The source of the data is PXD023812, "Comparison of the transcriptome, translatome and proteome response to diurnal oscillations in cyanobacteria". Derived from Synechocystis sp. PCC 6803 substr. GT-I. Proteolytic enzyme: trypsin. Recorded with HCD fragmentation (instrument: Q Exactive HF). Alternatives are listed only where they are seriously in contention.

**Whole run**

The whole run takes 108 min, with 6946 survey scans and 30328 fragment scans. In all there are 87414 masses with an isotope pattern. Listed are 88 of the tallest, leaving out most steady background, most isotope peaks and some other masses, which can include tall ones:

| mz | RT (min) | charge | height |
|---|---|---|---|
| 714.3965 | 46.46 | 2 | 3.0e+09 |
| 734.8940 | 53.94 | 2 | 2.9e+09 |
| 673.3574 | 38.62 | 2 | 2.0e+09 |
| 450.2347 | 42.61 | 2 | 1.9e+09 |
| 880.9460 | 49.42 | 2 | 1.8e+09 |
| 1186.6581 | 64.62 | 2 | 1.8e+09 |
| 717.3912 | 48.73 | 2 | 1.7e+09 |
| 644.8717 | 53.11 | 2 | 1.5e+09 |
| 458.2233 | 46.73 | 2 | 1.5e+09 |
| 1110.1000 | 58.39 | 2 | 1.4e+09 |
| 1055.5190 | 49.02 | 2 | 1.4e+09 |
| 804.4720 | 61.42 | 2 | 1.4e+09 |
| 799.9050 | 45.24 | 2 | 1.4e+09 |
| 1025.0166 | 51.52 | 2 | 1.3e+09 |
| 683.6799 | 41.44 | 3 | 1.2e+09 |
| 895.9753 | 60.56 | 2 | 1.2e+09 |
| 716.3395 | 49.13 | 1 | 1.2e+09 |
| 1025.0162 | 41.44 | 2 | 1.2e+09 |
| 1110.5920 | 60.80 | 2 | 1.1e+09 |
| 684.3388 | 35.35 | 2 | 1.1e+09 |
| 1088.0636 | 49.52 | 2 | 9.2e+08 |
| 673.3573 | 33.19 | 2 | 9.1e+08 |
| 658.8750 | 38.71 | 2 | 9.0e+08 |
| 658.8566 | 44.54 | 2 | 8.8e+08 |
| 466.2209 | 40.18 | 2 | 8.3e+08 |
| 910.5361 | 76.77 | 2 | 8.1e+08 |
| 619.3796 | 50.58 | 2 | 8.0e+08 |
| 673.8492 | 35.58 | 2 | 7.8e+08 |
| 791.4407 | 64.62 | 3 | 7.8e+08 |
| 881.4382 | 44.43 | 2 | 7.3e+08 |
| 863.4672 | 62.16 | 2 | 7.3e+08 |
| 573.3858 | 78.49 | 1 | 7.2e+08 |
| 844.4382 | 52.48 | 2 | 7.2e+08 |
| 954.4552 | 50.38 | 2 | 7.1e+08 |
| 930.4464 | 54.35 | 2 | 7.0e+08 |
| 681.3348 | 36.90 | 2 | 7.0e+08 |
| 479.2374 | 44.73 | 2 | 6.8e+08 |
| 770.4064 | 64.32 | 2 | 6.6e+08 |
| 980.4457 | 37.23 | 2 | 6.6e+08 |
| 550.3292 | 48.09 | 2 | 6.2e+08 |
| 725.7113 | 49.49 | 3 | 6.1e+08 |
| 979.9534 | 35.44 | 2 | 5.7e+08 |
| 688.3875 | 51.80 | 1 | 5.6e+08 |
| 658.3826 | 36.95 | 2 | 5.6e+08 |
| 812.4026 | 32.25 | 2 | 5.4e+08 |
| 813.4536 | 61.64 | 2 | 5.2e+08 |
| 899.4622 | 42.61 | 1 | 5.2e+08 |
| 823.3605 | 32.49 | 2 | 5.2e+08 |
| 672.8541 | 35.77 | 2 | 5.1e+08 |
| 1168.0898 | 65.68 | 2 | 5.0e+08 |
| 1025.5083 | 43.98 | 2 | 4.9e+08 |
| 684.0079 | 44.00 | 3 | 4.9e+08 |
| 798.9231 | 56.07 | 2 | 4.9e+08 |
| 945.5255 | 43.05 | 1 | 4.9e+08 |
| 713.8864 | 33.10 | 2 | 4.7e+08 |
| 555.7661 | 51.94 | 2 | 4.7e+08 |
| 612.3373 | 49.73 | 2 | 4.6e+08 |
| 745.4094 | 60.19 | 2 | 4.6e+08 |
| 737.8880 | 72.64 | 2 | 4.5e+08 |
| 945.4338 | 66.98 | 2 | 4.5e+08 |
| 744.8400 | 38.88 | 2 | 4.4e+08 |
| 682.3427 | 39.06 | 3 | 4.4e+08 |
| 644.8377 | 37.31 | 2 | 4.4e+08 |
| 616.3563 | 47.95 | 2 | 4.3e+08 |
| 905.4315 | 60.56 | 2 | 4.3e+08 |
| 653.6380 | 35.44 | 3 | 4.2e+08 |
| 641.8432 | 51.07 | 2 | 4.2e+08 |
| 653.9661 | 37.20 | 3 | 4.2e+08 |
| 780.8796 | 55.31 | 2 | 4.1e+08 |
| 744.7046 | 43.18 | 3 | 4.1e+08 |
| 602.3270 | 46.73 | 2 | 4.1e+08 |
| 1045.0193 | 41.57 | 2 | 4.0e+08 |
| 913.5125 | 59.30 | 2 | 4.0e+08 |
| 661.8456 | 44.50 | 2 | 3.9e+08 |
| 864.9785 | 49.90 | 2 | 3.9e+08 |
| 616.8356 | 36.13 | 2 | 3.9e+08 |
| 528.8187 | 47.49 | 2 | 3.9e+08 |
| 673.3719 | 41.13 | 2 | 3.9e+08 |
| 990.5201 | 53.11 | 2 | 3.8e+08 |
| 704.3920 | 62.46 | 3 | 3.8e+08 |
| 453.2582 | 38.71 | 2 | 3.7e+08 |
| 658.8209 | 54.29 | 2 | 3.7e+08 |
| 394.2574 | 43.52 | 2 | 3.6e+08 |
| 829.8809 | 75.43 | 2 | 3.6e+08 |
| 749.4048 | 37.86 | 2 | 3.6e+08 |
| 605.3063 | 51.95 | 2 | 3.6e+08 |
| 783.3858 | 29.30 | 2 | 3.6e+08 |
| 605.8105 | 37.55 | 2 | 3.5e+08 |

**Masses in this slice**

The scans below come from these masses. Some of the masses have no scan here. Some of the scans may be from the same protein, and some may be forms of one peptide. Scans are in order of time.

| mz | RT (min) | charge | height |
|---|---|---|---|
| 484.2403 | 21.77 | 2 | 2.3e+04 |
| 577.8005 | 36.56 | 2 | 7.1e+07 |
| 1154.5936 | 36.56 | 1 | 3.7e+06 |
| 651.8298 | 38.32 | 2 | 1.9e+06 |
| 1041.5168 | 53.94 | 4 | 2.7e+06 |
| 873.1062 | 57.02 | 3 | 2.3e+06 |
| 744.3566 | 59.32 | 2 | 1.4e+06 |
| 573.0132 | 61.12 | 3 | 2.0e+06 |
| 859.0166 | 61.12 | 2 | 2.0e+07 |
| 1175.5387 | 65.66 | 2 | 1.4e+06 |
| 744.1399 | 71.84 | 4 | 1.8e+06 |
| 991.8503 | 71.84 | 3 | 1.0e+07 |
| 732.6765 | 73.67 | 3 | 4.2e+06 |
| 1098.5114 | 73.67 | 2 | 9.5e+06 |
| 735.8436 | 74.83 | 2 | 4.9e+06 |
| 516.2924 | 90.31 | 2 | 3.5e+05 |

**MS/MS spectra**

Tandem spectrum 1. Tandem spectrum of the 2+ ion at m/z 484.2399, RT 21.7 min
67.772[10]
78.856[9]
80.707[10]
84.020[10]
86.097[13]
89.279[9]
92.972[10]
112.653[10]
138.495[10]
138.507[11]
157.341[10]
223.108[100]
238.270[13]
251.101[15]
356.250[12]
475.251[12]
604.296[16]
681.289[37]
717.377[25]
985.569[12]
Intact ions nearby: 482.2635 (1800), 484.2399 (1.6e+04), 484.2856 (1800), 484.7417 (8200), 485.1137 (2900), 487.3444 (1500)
Peptide matches:
- SYLEAQEK (90%)
From: Phasin PhaP (phaP, P73545)
Annotated peaks: [(475.25, "y4"), (604.30, "y5"), (717.38, "y6"), (251.10, "b2"), (223.11, "a2"), (86.10, "immonium L/I")]

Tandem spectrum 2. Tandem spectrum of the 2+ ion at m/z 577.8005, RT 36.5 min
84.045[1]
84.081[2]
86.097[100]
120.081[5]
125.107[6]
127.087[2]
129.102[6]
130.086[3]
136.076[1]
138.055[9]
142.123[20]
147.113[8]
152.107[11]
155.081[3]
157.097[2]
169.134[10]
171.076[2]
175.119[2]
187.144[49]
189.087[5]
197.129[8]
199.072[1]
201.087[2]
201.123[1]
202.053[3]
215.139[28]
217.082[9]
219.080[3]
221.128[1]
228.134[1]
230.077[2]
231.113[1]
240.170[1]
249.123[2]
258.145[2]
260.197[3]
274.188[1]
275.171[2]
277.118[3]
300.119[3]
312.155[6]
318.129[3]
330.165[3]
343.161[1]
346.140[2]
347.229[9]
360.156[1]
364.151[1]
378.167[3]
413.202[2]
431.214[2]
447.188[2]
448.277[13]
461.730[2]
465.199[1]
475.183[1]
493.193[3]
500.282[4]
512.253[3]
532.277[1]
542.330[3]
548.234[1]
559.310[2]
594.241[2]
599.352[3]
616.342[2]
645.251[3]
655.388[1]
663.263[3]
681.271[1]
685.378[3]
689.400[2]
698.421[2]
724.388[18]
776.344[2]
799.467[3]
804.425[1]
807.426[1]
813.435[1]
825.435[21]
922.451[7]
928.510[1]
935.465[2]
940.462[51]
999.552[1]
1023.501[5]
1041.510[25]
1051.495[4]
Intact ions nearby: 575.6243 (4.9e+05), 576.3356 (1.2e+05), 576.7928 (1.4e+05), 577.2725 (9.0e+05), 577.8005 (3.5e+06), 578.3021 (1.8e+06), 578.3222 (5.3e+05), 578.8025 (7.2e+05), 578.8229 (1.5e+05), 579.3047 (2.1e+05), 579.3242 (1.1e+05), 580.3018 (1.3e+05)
Peptide matches:
- LTDTFETSLK (99%)
From: Phasin PhaP (phaP, P73545)
Annotated peaks: [(147.11, "y1"), (260.20, "y2"), (347.23, "y3"), (448.28, "y4"), (724.39, "y6"), (825.44, "y7"), (940.46, "y8"), (1041.51, "y9"), (215.14, "b2"), (330.17, "b3"), (431.21, "b4"), (129.10, "y1-H2O"), (130.09, "y1-NH3"), (559.31, "y5-H2O"), (807.43, "y7-H2O"), (922.45, "y8-H2O"), (461.73, "y8-H2O++"), (1023.50, "y9-H2O"), (512.25, "y9-H2O++"), (197.13, "b2-H2O"), (312.16, "b3-H2O"), (413.20, "b4-H2O"), (187.14, "a2"), (171.08, "internal TS-H2O"), (189.09, "internal TS"), (199.07, "internal TD-H2O"), (201.12, "internal SL"), (217.08, "internal TD"), (221.13, "internal TF-CO"), (231.11, "internal TF-H2O"), (249.12, "internal TF"), (277.12, "internal FE"), (300.12, "internal TDT-H2O"), (318.13, "internal TDT"), (346.14, "internal DTF-H2O"), (360.16, "internal TFE-H2O"), (364.15, "internal DTF"), (378.17, "internal TFE"), (465.20, "internal TDTF"), (493.19, "internal DTFE"), (84.05, "immonium E-H2O"), (84.08, "immonium K-NH3"), (86.10, "immonium L/I"), (120.08, "immonium F")]
Probably co-isolated: GVAETVVPEVR [z=2] - b2 157.10, y1 175.12, b3 228.13, y2 274.19, y4 500.28, y5 599.35, y6 698.42, y7 799.47, y8 928.51, y9 999.55

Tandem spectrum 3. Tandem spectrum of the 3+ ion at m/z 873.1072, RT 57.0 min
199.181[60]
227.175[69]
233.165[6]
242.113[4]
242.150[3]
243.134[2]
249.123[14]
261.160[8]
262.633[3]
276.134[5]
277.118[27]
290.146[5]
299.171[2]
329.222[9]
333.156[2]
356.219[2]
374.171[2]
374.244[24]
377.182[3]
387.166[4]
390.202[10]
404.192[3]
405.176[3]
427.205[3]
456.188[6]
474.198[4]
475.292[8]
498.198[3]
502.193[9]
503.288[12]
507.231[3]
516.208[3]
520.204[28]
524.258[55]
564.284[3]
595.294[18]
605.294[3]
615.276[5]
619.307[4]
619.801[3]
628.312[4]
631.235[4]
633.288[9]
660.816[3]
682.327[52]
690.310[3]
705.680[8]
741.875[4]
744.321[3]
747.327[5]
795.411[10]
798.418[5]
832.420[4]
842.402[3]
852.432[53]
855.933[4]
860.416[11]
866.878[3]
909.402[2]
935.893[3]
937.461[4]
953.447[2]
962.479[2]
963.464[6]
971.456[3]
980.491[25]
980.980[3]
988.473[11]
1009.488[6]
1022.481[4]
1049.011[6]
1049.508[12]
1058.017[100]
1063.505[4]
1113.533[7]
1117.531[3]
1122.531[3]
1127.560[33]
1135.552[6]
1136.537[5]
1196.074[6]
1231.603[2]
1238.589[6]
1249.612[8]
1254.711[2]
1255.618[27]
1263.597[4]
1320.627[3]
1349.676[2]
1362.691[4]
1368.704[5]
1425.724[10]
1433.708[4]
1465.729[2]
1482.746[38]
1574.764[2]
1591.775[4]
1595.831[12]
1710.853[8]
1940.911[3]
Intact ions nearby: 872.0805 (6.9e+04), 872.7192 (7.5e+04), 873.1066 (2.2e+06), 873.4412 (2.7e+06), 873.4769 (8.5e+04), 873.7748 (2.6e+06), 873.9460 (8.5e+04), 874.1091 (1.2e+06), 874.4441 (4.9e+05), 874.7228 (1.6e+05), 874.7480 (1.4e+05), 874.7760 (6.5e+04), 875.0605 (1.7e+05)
Peptide matches:
- ILFEPGSYDIGGIQFQGISAPHDR (99%)
From: Slr2005 protein (slr2005, P73222)
Annotated peaks: [(290.15, "y2"), (427.21, "y3"), (524.26, "y4"), (262.63, "y4++"), (595.29, "y5"), (682.33, "y6"), (795.41, "y7"), (852.43, "y8"), (980.49, "y9"), (1127.56, "y10"), (564.28, "y10++"), (1255.62, "y11"), (628.31, "y11++"), (1368.70, "y12"), (1425.72, "y13"), (1482.75, "y14"), (741.88, "y14++"), (1595.83, "y15"), (798.42, "y15++"), (1710.85, "y16"), (855.93, "y16++"), (937.46, "y17++"), (980.98, "y18++"), (1009.49, "y19++"), (1058.02, "y20++"), (1122.53, "y21++"), (1196.07, "y22++"), (227.18, "b2"), (374.24, "b3"), (503.29, "b4"), (1022.48, "b9"), (1249.61, "b12"), (1362.69, "b13"), (507.23, "y4-NH3"), (333.16, "y6-NH3++"), (962.48, "y9-H2O"), (963.46, "y9-NH3"), (1238.59, "y11-NH3"), (619.31, "y11-H2O++"), (619.80, "y11-NH3++"), (1465.73, "y14-NH3"), (1049.01, "y20-H2O++"), (1049.51, "y20-NH3++"), (1113.53, "y21-H2O++"), (1231.60, "b12-H2O"), (199.18, "a2"), (475.29, "a4"), (233.17, "internal LF-CO"), (242.11, "internal PGS"), (242.15, "internal IQ"), (249.12, "internal FE-CO"), (261.16, "internal LF"), (276.13, "internal QF"), (277.12, "internal FE"), (299.17, "internal GIQ"), (374.17, "internal FEP"), (390.20, "internal LFE"), (404.19, "internal QFQ"), (405.18, "internal PGSY"), (520.20, "internal PGSYD"), (633.29, "internal PGSYDI")]

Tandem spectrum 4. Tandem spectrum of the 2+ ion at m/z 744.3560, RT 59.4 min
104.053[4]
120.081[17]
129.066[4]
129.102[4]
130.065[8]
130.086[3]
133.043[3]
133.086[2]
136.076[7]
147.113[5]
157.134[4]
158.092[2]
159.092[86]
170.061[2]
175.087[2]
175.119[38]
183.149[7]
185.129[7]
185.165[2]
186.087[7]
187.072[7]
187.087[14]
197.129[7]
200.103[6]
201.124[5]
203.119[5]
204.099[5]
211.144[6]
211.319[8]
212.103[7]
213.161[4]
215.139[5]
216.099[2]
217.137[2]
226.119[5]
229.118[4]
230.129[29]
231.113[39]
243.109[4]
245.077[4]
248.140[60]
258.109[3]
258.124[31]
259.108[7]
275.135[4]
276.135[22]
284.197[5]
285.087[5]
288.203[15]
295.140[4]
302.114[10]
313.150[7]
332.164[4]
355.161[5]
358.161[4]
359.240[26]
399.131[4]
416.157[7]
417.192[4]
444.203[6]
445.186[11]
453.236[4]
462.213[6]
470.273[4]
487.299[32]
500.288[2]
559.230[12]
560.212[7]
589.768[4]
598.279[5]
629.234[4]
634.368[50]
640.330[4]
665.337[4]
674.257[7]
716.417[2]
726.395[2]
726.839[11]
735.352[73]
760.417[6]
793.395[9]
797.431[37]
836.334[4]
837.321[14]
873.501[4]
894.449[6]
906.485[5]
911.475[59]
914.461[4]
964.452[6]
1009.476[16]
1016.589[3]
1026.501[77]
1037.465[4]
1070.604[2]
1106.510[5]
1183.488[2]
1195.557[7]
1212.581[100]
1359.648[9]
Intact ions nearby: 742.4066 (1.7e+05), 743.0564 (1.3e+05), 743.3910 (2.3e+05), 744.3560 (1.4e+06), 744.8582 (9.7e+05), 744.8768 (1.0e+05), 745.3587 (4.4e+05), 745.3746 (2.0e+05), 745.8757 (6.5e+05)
Peptide matches:
- QFWDNYFQALR (99%)
From: Phasin PhaP (phaP, P73545)
Annotated peaks: [(175.12, "y1"), (288.20, "y2"), (359.24, "y3"), (487.30, "y4"), (634.37, "y5"), (797.43, "y6"), (911.48, "y7"), (1026.50, "y8"), (1212.58, "y9"), (1359.65, "y10"), (276.14, "b2"), (462.21, "b3"), (158.09, "y1-NH3"), (470.27, "y4-NH3"), (894.45, "y7-NH3"), (1009.48, "y8-NH3"), (1195.56, "y9-NH3"), (598.28, "y9-NH3++"), (258.12, "b2-H2O"), (259.11, "b2-NH3"), (444.20, "b3-H2O"), (445.19, "b3-NH3"), (559.23, "b4-H2O"), (560.21, "b4-NH3"), (674.26, "b5-NH3"), (836.33, "b6-H2O"), (837.32, "b6-NH3"), (1183.49, "b9-NH3"), (248.14, "a2"), (735.35, "prec-H2O++"), (157.13, "internal AL-CO"), (185.13, "internal AL"), (200.10, "internal QA"), (302.11, "internal WD"), (416.16, "internal WDN"), (120.08, "immonium F"), (136.08, "immonium Y"), (159.09, "immonium W")]

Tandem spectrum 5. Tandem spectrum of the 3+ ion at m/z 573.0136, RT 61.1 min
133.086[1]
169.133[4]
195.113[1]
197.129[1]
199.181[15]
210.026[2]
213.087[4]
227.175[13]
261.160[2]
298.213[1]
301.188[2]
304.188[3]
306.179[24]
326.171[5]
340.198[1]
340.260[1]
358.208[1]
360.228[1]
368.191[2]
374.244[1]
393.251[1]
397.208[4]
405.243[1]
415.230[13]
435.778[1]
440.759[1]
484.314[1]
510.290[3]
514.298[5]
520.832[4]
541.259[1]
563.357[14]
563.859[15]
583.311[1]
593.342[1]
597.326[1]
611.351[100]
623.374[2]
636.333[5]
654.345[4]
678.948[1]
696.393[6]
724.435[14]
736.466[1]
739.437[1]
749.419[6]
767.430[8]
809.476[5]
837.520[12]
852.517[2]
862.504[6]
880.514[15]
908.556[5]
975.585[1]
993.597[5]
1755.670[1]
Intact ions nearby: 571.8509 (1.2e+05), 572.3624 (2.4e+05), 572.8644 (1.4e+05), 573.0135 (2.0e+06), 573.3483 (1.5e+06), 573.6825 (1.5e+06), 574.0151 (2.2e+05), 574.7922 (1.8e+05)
Peptide matches:
- ILLGSPDLALIPVGGGPK (99%)
From: Slr2005 protein (slr2005, P73222)
Annotated peaks: [(301.19, "y3"), (358.21, "y4"), (415.23, "y5"), (514.30, "y6"), (611.35, "y7"), (306.18, "y7++"), (724.44, "y8"), (837.52, "y9"), (908.56, "y10"), (227.18, "b2"), (340.26, "b3"), (484.31, "b5"), (696.39, "b7"), (809.48, "b8"), (880.51, "b9"), (993.60, "b10"), (340.20, "y4-H2O"), (563.36, "b6-H2O"), (862.50, "b9-H2O"), (975.59, "b10-H2O"), (199.18, "a2"), (852.52, "a9"), (169.13, "internal PV-CO"), (197.13, "internal PV"), (213.09, "internal PD"), (298.21, "internal LAL"), (326.17, "internal PDL"), (368.19, "internal PVGGG"), (397.21, "internal PDLA"), (510.29, "internal PDLAL"), (623.37, "internal PDLALI")]

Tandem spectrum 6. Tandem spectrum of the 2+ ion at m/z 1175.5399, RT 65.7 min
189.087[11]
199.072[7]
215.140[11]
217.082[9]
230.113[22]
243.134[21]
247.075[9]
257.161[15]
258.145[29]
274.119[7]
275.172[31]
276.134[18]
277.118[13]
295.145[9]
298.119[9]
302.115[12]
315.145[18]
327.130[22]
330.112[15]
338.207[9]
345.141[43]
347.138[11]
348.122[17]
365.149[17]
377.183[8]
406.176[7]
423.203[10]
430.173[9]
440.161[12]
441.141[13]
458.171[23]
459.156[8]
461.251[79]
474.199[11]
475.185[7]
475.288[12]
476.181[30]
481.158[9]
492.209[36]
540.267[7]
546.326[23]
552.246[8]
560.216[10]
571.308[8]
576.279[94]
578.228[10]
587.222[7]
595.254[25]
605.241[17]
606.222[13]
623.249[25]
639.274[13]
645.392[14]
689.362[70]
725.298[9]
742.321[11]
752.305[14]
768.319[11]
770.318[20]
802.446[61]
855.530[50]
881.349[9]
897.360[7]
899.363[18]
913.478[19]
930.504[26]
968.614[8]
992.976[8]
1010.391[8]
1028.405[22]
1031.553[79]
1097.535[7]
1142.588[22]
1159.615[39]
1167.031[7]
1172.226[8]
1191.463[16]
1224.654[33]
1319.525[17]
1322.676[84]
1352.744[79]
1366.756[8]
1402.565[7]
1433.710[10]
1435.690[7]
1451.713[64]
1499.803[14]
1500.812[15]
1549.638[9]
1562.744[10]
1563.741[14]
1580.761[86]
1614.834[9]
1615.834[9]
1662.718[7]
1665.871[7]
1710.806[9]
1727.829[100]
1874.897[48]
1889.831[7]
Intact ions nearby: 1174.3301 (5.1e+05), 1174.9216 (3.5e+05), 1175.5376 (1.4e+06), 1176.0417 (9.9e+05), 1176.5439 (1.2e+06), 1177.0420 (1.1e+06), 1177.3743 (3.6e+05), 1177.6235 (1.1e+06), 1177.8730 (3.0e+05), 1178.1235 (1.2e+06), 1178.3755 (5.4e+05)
Peptide matches:
- MN(deam)TQFFEEYQTQLLDWQK (98%)
From: Phasin PhaP (phaP, P73545)
Annotated peaks: [(275.17, "y2"), (461.25, "y3"), (576.28, "y4"), (689.36, "y5"), (802.45, "y6"), (930.50, "y7"), (1031.55, "y8"), (1159.62, "y9"), (1322.68, "y10"), (1451.71, "y11"), (1580.76, "y12"), (1727.83, "y13"), (1874.90, "y14"), (247.08, "b2"), (348.12, "b3"), (476.18, "b4"), (623.25, "b5"), (770.32, "b6"), (899.36, "b7"), (1028.41, "b8"), (1191.46, "b9"), (1319.53, "b10"), (1889.83, "b15"), (257.16, "y2-H2O"), (258.15, "y2-NH3"), (913.48, "y7-NH3"), (1142.59, "y9-NH3"), (571.31, "y9-H2O++"), (1433.71, "y11-H2O"), (1562.74, "y12-H2O"), (1563.74, "y12-NH3"), (1710.81, "y13-NH3"), (992.98, "y15-H2O++"), (330.11, "b3-H2O"), (458.17, "b4-H2O"), (459.16, "b4-NH3"), (605.24, "b5-H2O"), (606.22, "b5-NH3"), (752.31, "b6-H2O"), (881.35, "b7-H2O"), (1010.39, "b8-H2O"), (1402.57, "b11-H2O"), (595.25, "a5"), (742.32, "a6"), (1167.03, "prec-NH3++"), (189.09, "internal N(deam)T-CO"), (199.07, "internal N(deam)T-H2O"), (217.08, "internal N(deam)T"), (230.11, "internal TQ"), (274.12, "internal DW-CO"), (276.13, "internal QF"), (277.12, "internal FE"), (295.15, "internal FF"), (302.12, "internal DW"), (315.15, "internal WQ"), (327.13, "internal N(deam)TQ-H2O"), (345.14, "internal N(deam)TQ"), (377.18, "internal TQF"), (423.20, "internal QFF"), (430.17, "internal DWQ"), (492.21, "internal N(deam)TQF"), (552.25, "internal QFFE")]

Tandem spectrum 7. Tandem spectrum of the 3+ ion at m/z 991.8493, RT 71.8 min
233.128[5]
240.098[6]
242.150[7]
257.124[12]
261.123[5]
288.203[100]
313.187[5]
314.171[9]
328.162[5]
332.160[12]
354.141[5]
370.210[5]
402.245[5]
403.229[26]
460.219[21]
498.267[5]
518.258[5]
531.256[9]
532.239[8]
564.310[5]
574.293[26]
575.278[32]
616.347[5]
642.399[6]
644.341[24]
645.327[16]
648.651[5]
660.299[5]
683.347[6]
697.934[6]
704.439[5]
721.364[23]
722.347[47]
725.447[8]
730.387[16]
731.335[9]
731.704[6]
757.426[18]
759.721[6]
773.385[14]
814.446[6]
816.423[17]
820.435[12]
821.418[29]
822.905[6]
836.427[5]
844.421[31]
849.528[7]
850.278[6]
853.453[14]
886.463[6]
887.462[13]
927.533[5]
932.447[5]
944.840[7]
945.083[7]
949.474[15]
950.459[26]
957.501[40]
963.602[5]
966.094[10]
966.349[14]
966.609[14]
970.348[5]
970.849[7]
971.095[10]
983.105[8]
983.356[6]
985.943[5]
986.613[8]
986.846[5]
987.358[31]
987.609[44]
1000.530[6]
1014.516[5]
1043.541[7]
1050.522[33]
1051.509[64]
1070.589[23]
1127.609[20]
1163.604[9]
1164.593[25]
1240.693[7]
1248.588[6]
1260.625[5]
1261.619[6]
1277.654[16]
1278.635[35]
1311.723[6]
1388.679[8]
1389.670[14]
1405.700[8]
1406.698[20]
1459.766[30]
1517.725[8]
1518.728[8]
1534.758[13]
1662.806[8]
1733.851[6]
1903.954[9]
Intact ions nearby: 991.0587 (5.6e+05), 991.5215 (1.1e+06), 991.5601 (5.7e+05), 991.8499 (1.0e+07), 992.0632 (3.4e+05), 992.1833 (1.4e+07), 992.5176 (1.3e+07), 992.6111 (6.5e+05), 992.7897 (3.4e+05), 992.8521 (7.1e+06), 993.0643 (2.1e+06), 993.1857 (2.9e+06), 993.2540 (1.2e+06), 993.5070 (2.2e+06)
Peptide matches:
- IAEPYAQALIGLAQQQNLTEVFGDN(deam)LR (99%)
From: ATP synthase subunit delta (atpH, P27180)
Annotated peaks: [(288.20, "y2"), (403.23, "y3"), (518.26, "y4"), (575.28, "y5"), (722.35, "y6"), (821.42, "y7"), (950.46, "y8"), (1051.51, "y9"), (1164.59, "y10"), (1278.64, "y11"), (1406.70, "y12"), (1534.76, "y13"), (1662.81, "y14"), (1733.85, "y15"), (1903.95, "y17"), (887.46, "y24+++"), (314.17, "b3"), (574.29, "b5"), (645.33, "b6"), (773.39, "b7"), (844.42, "b8"), (957.50, "b9"), (1070.59, "b10"), (1127.61, "b11"), (1240.69, "b12"), (1311.72, "b13"), (932.45, "y8-H2O"), (1260.63, "y11-H2O"), (1261.62, "y11-NH3"), (1388.68, "y12-H2O"), (1389.67, "y12-NH3"), (1517.73, "y13-NH3"), (822.91, "y14-H2O++"), (816.42, "a8"), (233.13, "internal PY-CO"), (242.15, "internal GLA"), (257.12, "internal QQ"), (261.12, "internal PY"), (313.19, "internal QAL"), (328.16, "internal AQQ"), (332.16, "internal PYA"), (370.21, "internal GLAQ"), (460.22, "internal PYAQ"), (531.26, "internal PYAQA"), (644.34, "internal PYAQAL"), (1518.73, "y13-NH3 iso1")]

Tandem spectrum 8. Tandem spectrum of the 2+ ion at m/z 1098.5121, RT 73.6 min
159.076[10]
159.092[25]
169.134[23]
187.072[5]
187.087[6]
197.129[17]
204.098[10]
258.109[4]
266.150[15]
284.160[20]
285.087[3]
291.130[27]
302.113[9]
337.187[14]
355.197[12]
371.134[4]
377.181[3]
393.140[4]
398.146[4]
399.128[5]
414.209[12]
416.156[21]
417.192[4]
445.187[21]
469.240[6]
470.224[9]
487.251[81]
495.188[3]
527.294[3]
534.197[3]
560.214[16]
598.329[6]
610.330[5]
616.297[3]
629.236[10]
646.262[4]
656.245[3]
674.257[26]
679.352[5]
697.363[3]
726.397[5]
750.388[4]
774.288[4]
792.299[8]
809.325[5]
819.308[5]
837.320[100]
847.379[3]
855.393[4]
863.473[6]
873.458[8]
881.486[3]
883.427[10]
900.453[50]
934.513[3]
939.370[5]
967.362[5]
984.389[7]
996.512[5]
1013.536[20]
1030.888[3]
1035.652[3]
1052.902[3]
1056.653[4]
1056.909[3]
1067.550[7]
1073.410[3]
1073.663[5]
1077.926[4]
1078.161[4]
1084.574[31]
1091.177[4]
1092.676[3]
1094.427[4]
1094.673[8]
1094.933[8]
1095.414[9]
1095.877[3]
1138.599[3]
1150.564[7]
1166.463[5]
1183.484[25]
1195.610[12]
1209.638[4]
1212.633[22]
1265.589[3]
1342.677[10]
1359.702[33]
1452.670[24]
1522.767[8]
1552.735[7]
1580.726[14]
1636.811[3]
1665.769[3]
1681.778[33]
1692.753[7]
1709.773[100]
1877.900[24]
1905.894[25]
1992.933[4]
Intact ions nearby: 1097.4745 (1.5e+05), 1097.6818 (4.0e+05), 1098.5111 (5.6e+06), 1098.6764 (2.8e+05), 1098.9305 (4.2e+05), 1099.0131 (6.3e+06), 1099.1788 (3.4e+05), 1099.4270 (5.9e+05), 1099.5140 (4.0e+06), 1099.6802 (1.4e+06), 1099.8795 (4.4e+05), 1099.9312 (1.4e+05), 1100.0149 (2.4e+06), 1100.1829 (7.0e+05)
Peptide matches:
- (pyro)-QFWDNYFQALRQEPVSAN (99%)
From: Phasin PhaP (phaP, P73545)
Annotated peaks: [(204.10, "y2"), (291.13, "y3"), (487.25, "y5"), (616.30, "y6"), (900.45, "y8"), (1013.54, "y9"), (1084.57, "y10"), (1212.63, "y11"), (1359.70, "y12"), (1522.77, "y13"), (1636.81, "y14"), (445.19, "b3"), (560.21, "b4"), (674.26, "b5"), (837.32, "b6"), (984.39, "b7"), (1183.48, "b9"), (1452.67, "b11"), (1580.73, "b12"), (1709.77, "b13"), (855.39, "b13++"), (1905.89, "b15"), (1992.93, "b16"), (187.07, "y2-NH3"), (469.24, "y5-H2O"), (470.22, "y5-NH3"), (883.43, "y8-NH3"), (996.51, "y9-NH3"), (1067.55, "y10-NH3"), (1195.61, "y11-NH3"), (1342.68, "y12-NH3"), (656.25, "b5-H2O"), (819.31, "b6-H2O"), (967.36, "b7-NH3"), (1094.43, "b8-H2O"), (1095.41, "b8-NH3"), (1166.46, "b9-NH3"), (1692.75, "b13-NH3"), (417.19, "a3"), (646.26, "a5"), (809.33, "a6"), (1552.74, "a12"), (1681.78, "a13"), (1877.90, "a15"), (159.08, "internal SA"), (169.13, "internal PV-CO"), (197.13, "internal PV"), (258.11, "internal QE"), (266.15, "internal PVS-H2O"), (284.16, "internal PVS"), (302.11, "internal WD"), (355.20, "internal PVSA"), (393.14, "internal DNY"), (414.21, "internal RQE"), (416.16, "internal WDN"), (527.29, "internal LRQE"), (159.09, "immonium W")]

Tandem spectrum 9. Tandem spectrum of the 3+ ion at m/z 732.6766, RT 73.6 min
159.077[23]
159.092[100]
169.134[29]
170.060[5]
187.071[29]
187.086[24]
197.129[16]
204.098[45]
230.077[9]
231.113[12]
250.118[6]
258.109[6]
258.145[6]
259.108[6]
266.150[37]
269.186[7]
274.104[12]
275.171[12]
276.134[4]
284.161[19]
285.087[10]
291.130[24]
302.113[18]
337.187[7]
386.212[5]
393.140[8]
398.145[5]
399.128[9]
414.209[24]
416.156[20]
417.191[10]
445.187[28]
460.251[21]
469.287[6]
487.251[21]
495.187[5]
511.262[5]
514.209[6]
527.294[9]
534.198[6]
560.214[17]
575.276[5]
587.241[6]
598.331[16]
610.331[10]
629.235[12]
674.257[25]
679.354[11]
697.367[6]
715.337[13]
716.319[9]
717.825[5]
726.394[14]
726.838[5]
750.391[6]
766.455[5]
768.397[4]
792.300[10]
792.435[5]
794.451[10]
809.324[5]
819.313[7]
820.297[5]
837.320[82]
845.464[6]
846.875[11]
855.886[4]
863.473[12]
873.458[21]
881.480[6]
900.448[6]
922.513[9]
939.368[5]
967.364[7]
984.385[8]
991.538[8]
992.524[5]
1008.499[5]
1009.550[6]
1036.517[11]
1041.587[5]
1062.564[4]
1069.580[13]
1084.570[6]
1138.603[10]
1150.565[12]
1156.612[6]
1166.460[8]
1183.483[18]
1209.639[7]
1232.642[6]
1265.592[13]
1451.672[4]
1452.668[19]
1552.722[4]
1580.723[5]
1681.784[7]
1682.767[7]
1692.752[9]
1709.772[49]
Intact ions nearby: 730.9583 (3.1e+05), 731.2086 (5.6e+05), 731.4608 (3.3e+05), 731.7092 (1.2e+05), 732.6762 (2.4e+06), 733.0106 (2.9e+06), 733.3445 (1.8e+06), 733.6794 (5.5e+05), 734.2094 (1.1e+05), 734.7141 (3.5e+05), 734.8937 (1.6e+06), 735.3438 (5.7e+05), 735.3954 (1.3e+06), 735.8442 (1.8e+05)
The same neutral mass as scan 8, in a different charge state and at about the same time. Recurring here: scan 8's b11, b12, b13, y2, y3, y5, y8 and y10.
Peptide matches:
- (pyro)-QFWDNYFQALRQEPVSAN (99%)
From: Phasin PhaP (phaP, P73545)
Annotated peaks: [(204.10, "y2"), (291.13, "y3"), (487.25, "y5"), (900.45, "y8"), (1084.57, "y10"), (259.11, "b2"), (445.19, "b3"), (560.21, "b4"), (674.26, "b5"), (837.32, "b6"), (984.39, "b7"), (1183.48, "b9"), (1452.67, "b11"), (726.84, "b11++"), (1580.72, "b12"), (1709.77, "b13"), (187.07, "y2-NH3"), (274.10, "y3-NH3"), (819.31, "b6-H2O"), (820.30, "b6-NH3"), (967.36, "b7-NH3"), (1166.46, "b9-NH3"), (1692.75, "b13-NH3"), (846.88, "b13-NH3++"), (231.11, "a2"), (417.19, "a3"), (809.32, "a6"), (1681.78, "a13"), (159.08, "internal SA"), (169.13, "internal PV-CO"), (197.13, "internal PV"), (230.08, "internal DN"), (258.11, "internal QE"), (258.15, "internal VSA"), (266.15, "internal PVS-H2O"), (276.13, "internal FQ"), (284.16, "internal PVS"), (302.11, "internal WD"), (393.14, "internal DNY"), (414.21, "internal RQE"), (416.16, "internal WDN"), (469.29, "internal QALR"), (511.26, "internal RQEP"), (527.29, "internal LRQE"), (159.09, "immonium W")]

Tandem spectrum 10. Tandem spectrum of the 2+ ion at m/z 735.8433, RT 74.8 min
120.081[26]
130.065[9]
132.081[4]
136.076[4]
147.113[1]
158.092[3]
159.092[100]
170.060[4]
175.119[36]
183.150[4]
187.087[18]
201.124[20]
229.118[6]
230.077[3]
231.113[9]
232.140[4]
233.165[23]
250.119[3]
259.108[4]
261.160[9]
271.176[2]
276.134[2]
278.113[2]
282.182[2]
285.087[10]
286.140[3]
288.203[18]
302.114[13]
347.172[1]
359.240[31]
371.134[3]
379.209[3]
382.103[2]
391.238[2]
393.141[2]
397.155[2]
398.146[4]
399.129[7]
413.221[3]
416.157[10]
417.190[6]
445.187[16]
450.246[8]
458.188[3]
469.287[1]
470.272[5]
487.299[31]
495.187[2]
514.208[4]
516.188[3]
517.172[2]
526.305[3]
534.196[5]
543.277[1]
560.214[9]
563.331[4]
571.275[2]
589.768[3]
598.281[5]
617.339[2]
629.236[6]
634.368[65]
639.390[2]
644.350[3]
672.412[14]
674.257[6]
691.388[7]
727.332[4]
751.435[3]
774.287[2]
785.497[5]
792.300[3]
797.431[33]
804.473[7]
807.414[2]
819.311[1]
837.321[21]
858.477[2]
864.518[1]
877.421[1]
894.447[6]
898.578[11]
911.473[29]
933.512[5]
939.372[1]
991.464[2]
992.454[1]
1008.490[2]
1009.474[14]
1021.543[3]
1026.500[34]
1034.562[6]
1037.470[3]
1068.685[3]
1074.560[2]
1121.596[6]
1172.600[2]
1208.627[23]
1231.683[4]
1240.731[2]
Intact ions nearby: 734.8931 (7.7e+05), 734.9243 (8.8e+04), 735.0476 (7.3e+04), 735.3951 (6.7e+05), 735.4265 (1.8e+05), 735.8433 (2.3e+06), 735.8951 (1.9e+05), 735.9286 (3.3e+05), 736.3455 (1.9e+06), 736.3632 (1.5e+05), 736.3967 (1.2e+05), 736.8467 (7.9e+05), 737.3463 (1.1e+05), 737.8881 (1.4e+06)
Compared with scan 4, the neutral mass is about 17.03 Da lighter. The peaks in common include that scan's y1, y2, y3, y4, y5, y6, y7 and y8. Moved by the same mass: that scan's b2 to 259.11, b3 to 445.19.
Peptide matches:
- (pyro)-QFWDNYFQALR (99%)
From: Phasin PhaP (phaP, P73545)
Annotated peaks: [(175.12, "y1"), (288.20, "y2"), (359.24, "y3"), (487.30, "y4"), (634.37, "y5"), (797.43, "y6"), (911.47, "y7"), (1026.50, "y8"), (259.11, "b2"), (445.19, "b3"), (560.21, "b4"), (674.26, "b5"), (837.32, "b6"), (158.09, "y1-NH3"), (271.18, "y2-NH3"), (469.29, "y4-H2O"), (470.27, "y4-NH3"), (617.34, "y5-NH3"), (894.45, "y7-NH3"), (1008.49, "y8-H2O"), (1009.47, "y8-NH3"), (598.28, "y9-NH3++"), (819.31, "b6-H2O"), (231.11, "a2"), (417.19, "a3"), (727.33, "prec-NH3++"), (230.08, "internal DN"), (250.12, "internal NY-CO"), (276.13, "internal FQ"), (278.11, "internal NY"), (302.11, "internal WD"), (347.17, "internal FQA"), (393.14, "internal DNY"), (416.16, "internal WDN"), (120.08, "immonium F"), (136.08, "immonium Y"), (159.09, "immonium W")]
Probably co-isolated: FLSSTELQIAFGR [z=2] - y2 232.14, b2 261.16, y3 379.21, y4 450.25, y5 563.33, y6 691.39, y7 804.47, y8 933.51, y9 1034.56, y10 1121.60, y11 1208.63

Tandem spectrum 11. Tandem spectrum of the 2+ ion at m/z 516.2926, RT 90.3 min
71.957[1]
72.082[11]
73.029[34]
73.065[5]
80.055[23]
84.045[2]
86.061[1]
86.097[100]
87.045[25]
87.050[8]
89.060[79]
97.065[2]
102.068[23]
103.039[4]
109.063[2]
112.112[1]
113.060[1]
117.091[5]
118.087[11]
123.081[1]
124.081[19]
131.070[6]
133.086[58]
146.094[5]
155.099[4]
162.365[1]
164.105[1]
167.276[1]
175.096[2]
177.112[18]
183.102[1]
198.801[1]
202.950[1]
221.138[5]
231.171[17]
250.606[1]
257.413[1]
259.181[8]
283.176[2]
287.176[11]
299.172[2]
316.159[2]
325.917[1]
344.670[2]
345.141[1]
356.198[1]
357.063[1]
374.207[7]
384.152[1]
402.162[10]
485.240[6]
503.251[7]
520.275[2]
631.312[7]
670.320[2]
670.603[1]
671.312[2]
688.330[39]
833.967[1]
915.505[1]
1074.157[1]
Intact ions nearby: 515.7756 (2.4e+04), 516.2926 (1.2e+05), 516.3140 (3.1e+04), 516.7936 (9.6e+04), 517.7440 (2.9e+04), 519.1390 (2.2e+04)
Peptide matches:
- (+26)-IFSEQGLLV (90%)
From: Slr2005 protein (slr2005, P73222)
Annotated peaks: [(118.09, "y1"), (231.17, "y2"), (287.18, "b2"), (374.21, "b3"), (503.25, "b4"), (631.31, "b5"), (688.33, "b6"), (356.20, "b3-H2O"), (485.24, "b4-H2O"), (670.32, "b6-H2O"), (112.11, "a1"), (259.18, "a2"), (299.17, "internal QGL"), (345.14, "internal SEQ"), (402.16, "internal SEQG"), (72.08, "immonium V"), (84.05, "immonium E-H2O"), (86.10, "immonium L/I")]

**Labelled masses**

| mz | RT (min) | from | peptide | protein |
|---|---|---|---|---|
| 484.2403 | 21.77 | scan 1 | SYLEAQEK | phaP |
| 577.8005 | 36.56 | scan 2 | LTDTFETSLK | phaP |
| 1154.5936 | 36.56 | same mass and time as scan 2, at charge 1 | LTDTFETSLK | phaP |
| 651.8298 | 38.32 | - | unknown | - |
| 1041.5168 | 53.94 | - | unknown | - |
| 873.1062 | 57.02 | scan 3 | ILFEPGSYDIGGIQFQGISAPHDR | Slr2005 protein (P73222) |
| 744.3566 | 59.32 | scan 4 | QFWDNYFQALR | phaP |
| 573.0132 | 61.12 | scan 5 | ILLGSPDLALIPVGGGPK | Slr2005 protein (P73222) |
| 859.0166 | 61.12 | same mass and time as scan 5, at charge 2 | ILLGSPDLALIPVGGGPK | Slr2005 protein (P73222) |
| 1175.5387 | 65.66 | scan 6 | MN(deam)TQFFEEYQTQLLDWQK | phaP |
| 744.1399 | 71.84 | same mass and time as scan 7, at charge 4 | IAEPYAQALIGLAQQQNLTEVFGDN(deam)LR | atpH |
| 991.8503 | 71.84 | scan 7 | IAEPYAQALIGLAQQQNLTEVFGDN(deam)LR | atpH |
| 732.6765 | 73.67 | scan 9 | (pyro)-QFWDNYFQALRQEPVSAN | phaP |
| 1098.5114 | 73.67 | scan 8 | (pyro)-QFWDNYFQALRQEPVSAN | phaP |
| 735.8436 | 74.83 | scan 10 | (pyro)-QFWDNYFQALR | phaP |
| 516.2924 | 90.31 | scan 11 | (+26)-IFSEQGLLV | Slr2005 protein (P73222) |

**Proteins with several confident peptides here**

- Scans 1, 2, 4, 6, 8, 9 and 10: 5 peptides of Phasin PhaP (phaP, P73545). These scans cover residues 1-18, 37-46, 54-61 and 72-89 of its 89 residues.
- Scans 3, 5 and 11: 3 peptides of Slr2005 protein (slr2005, P73222). These scans cover residues 101-124, 161-178 and 253-261 of its 261 residues.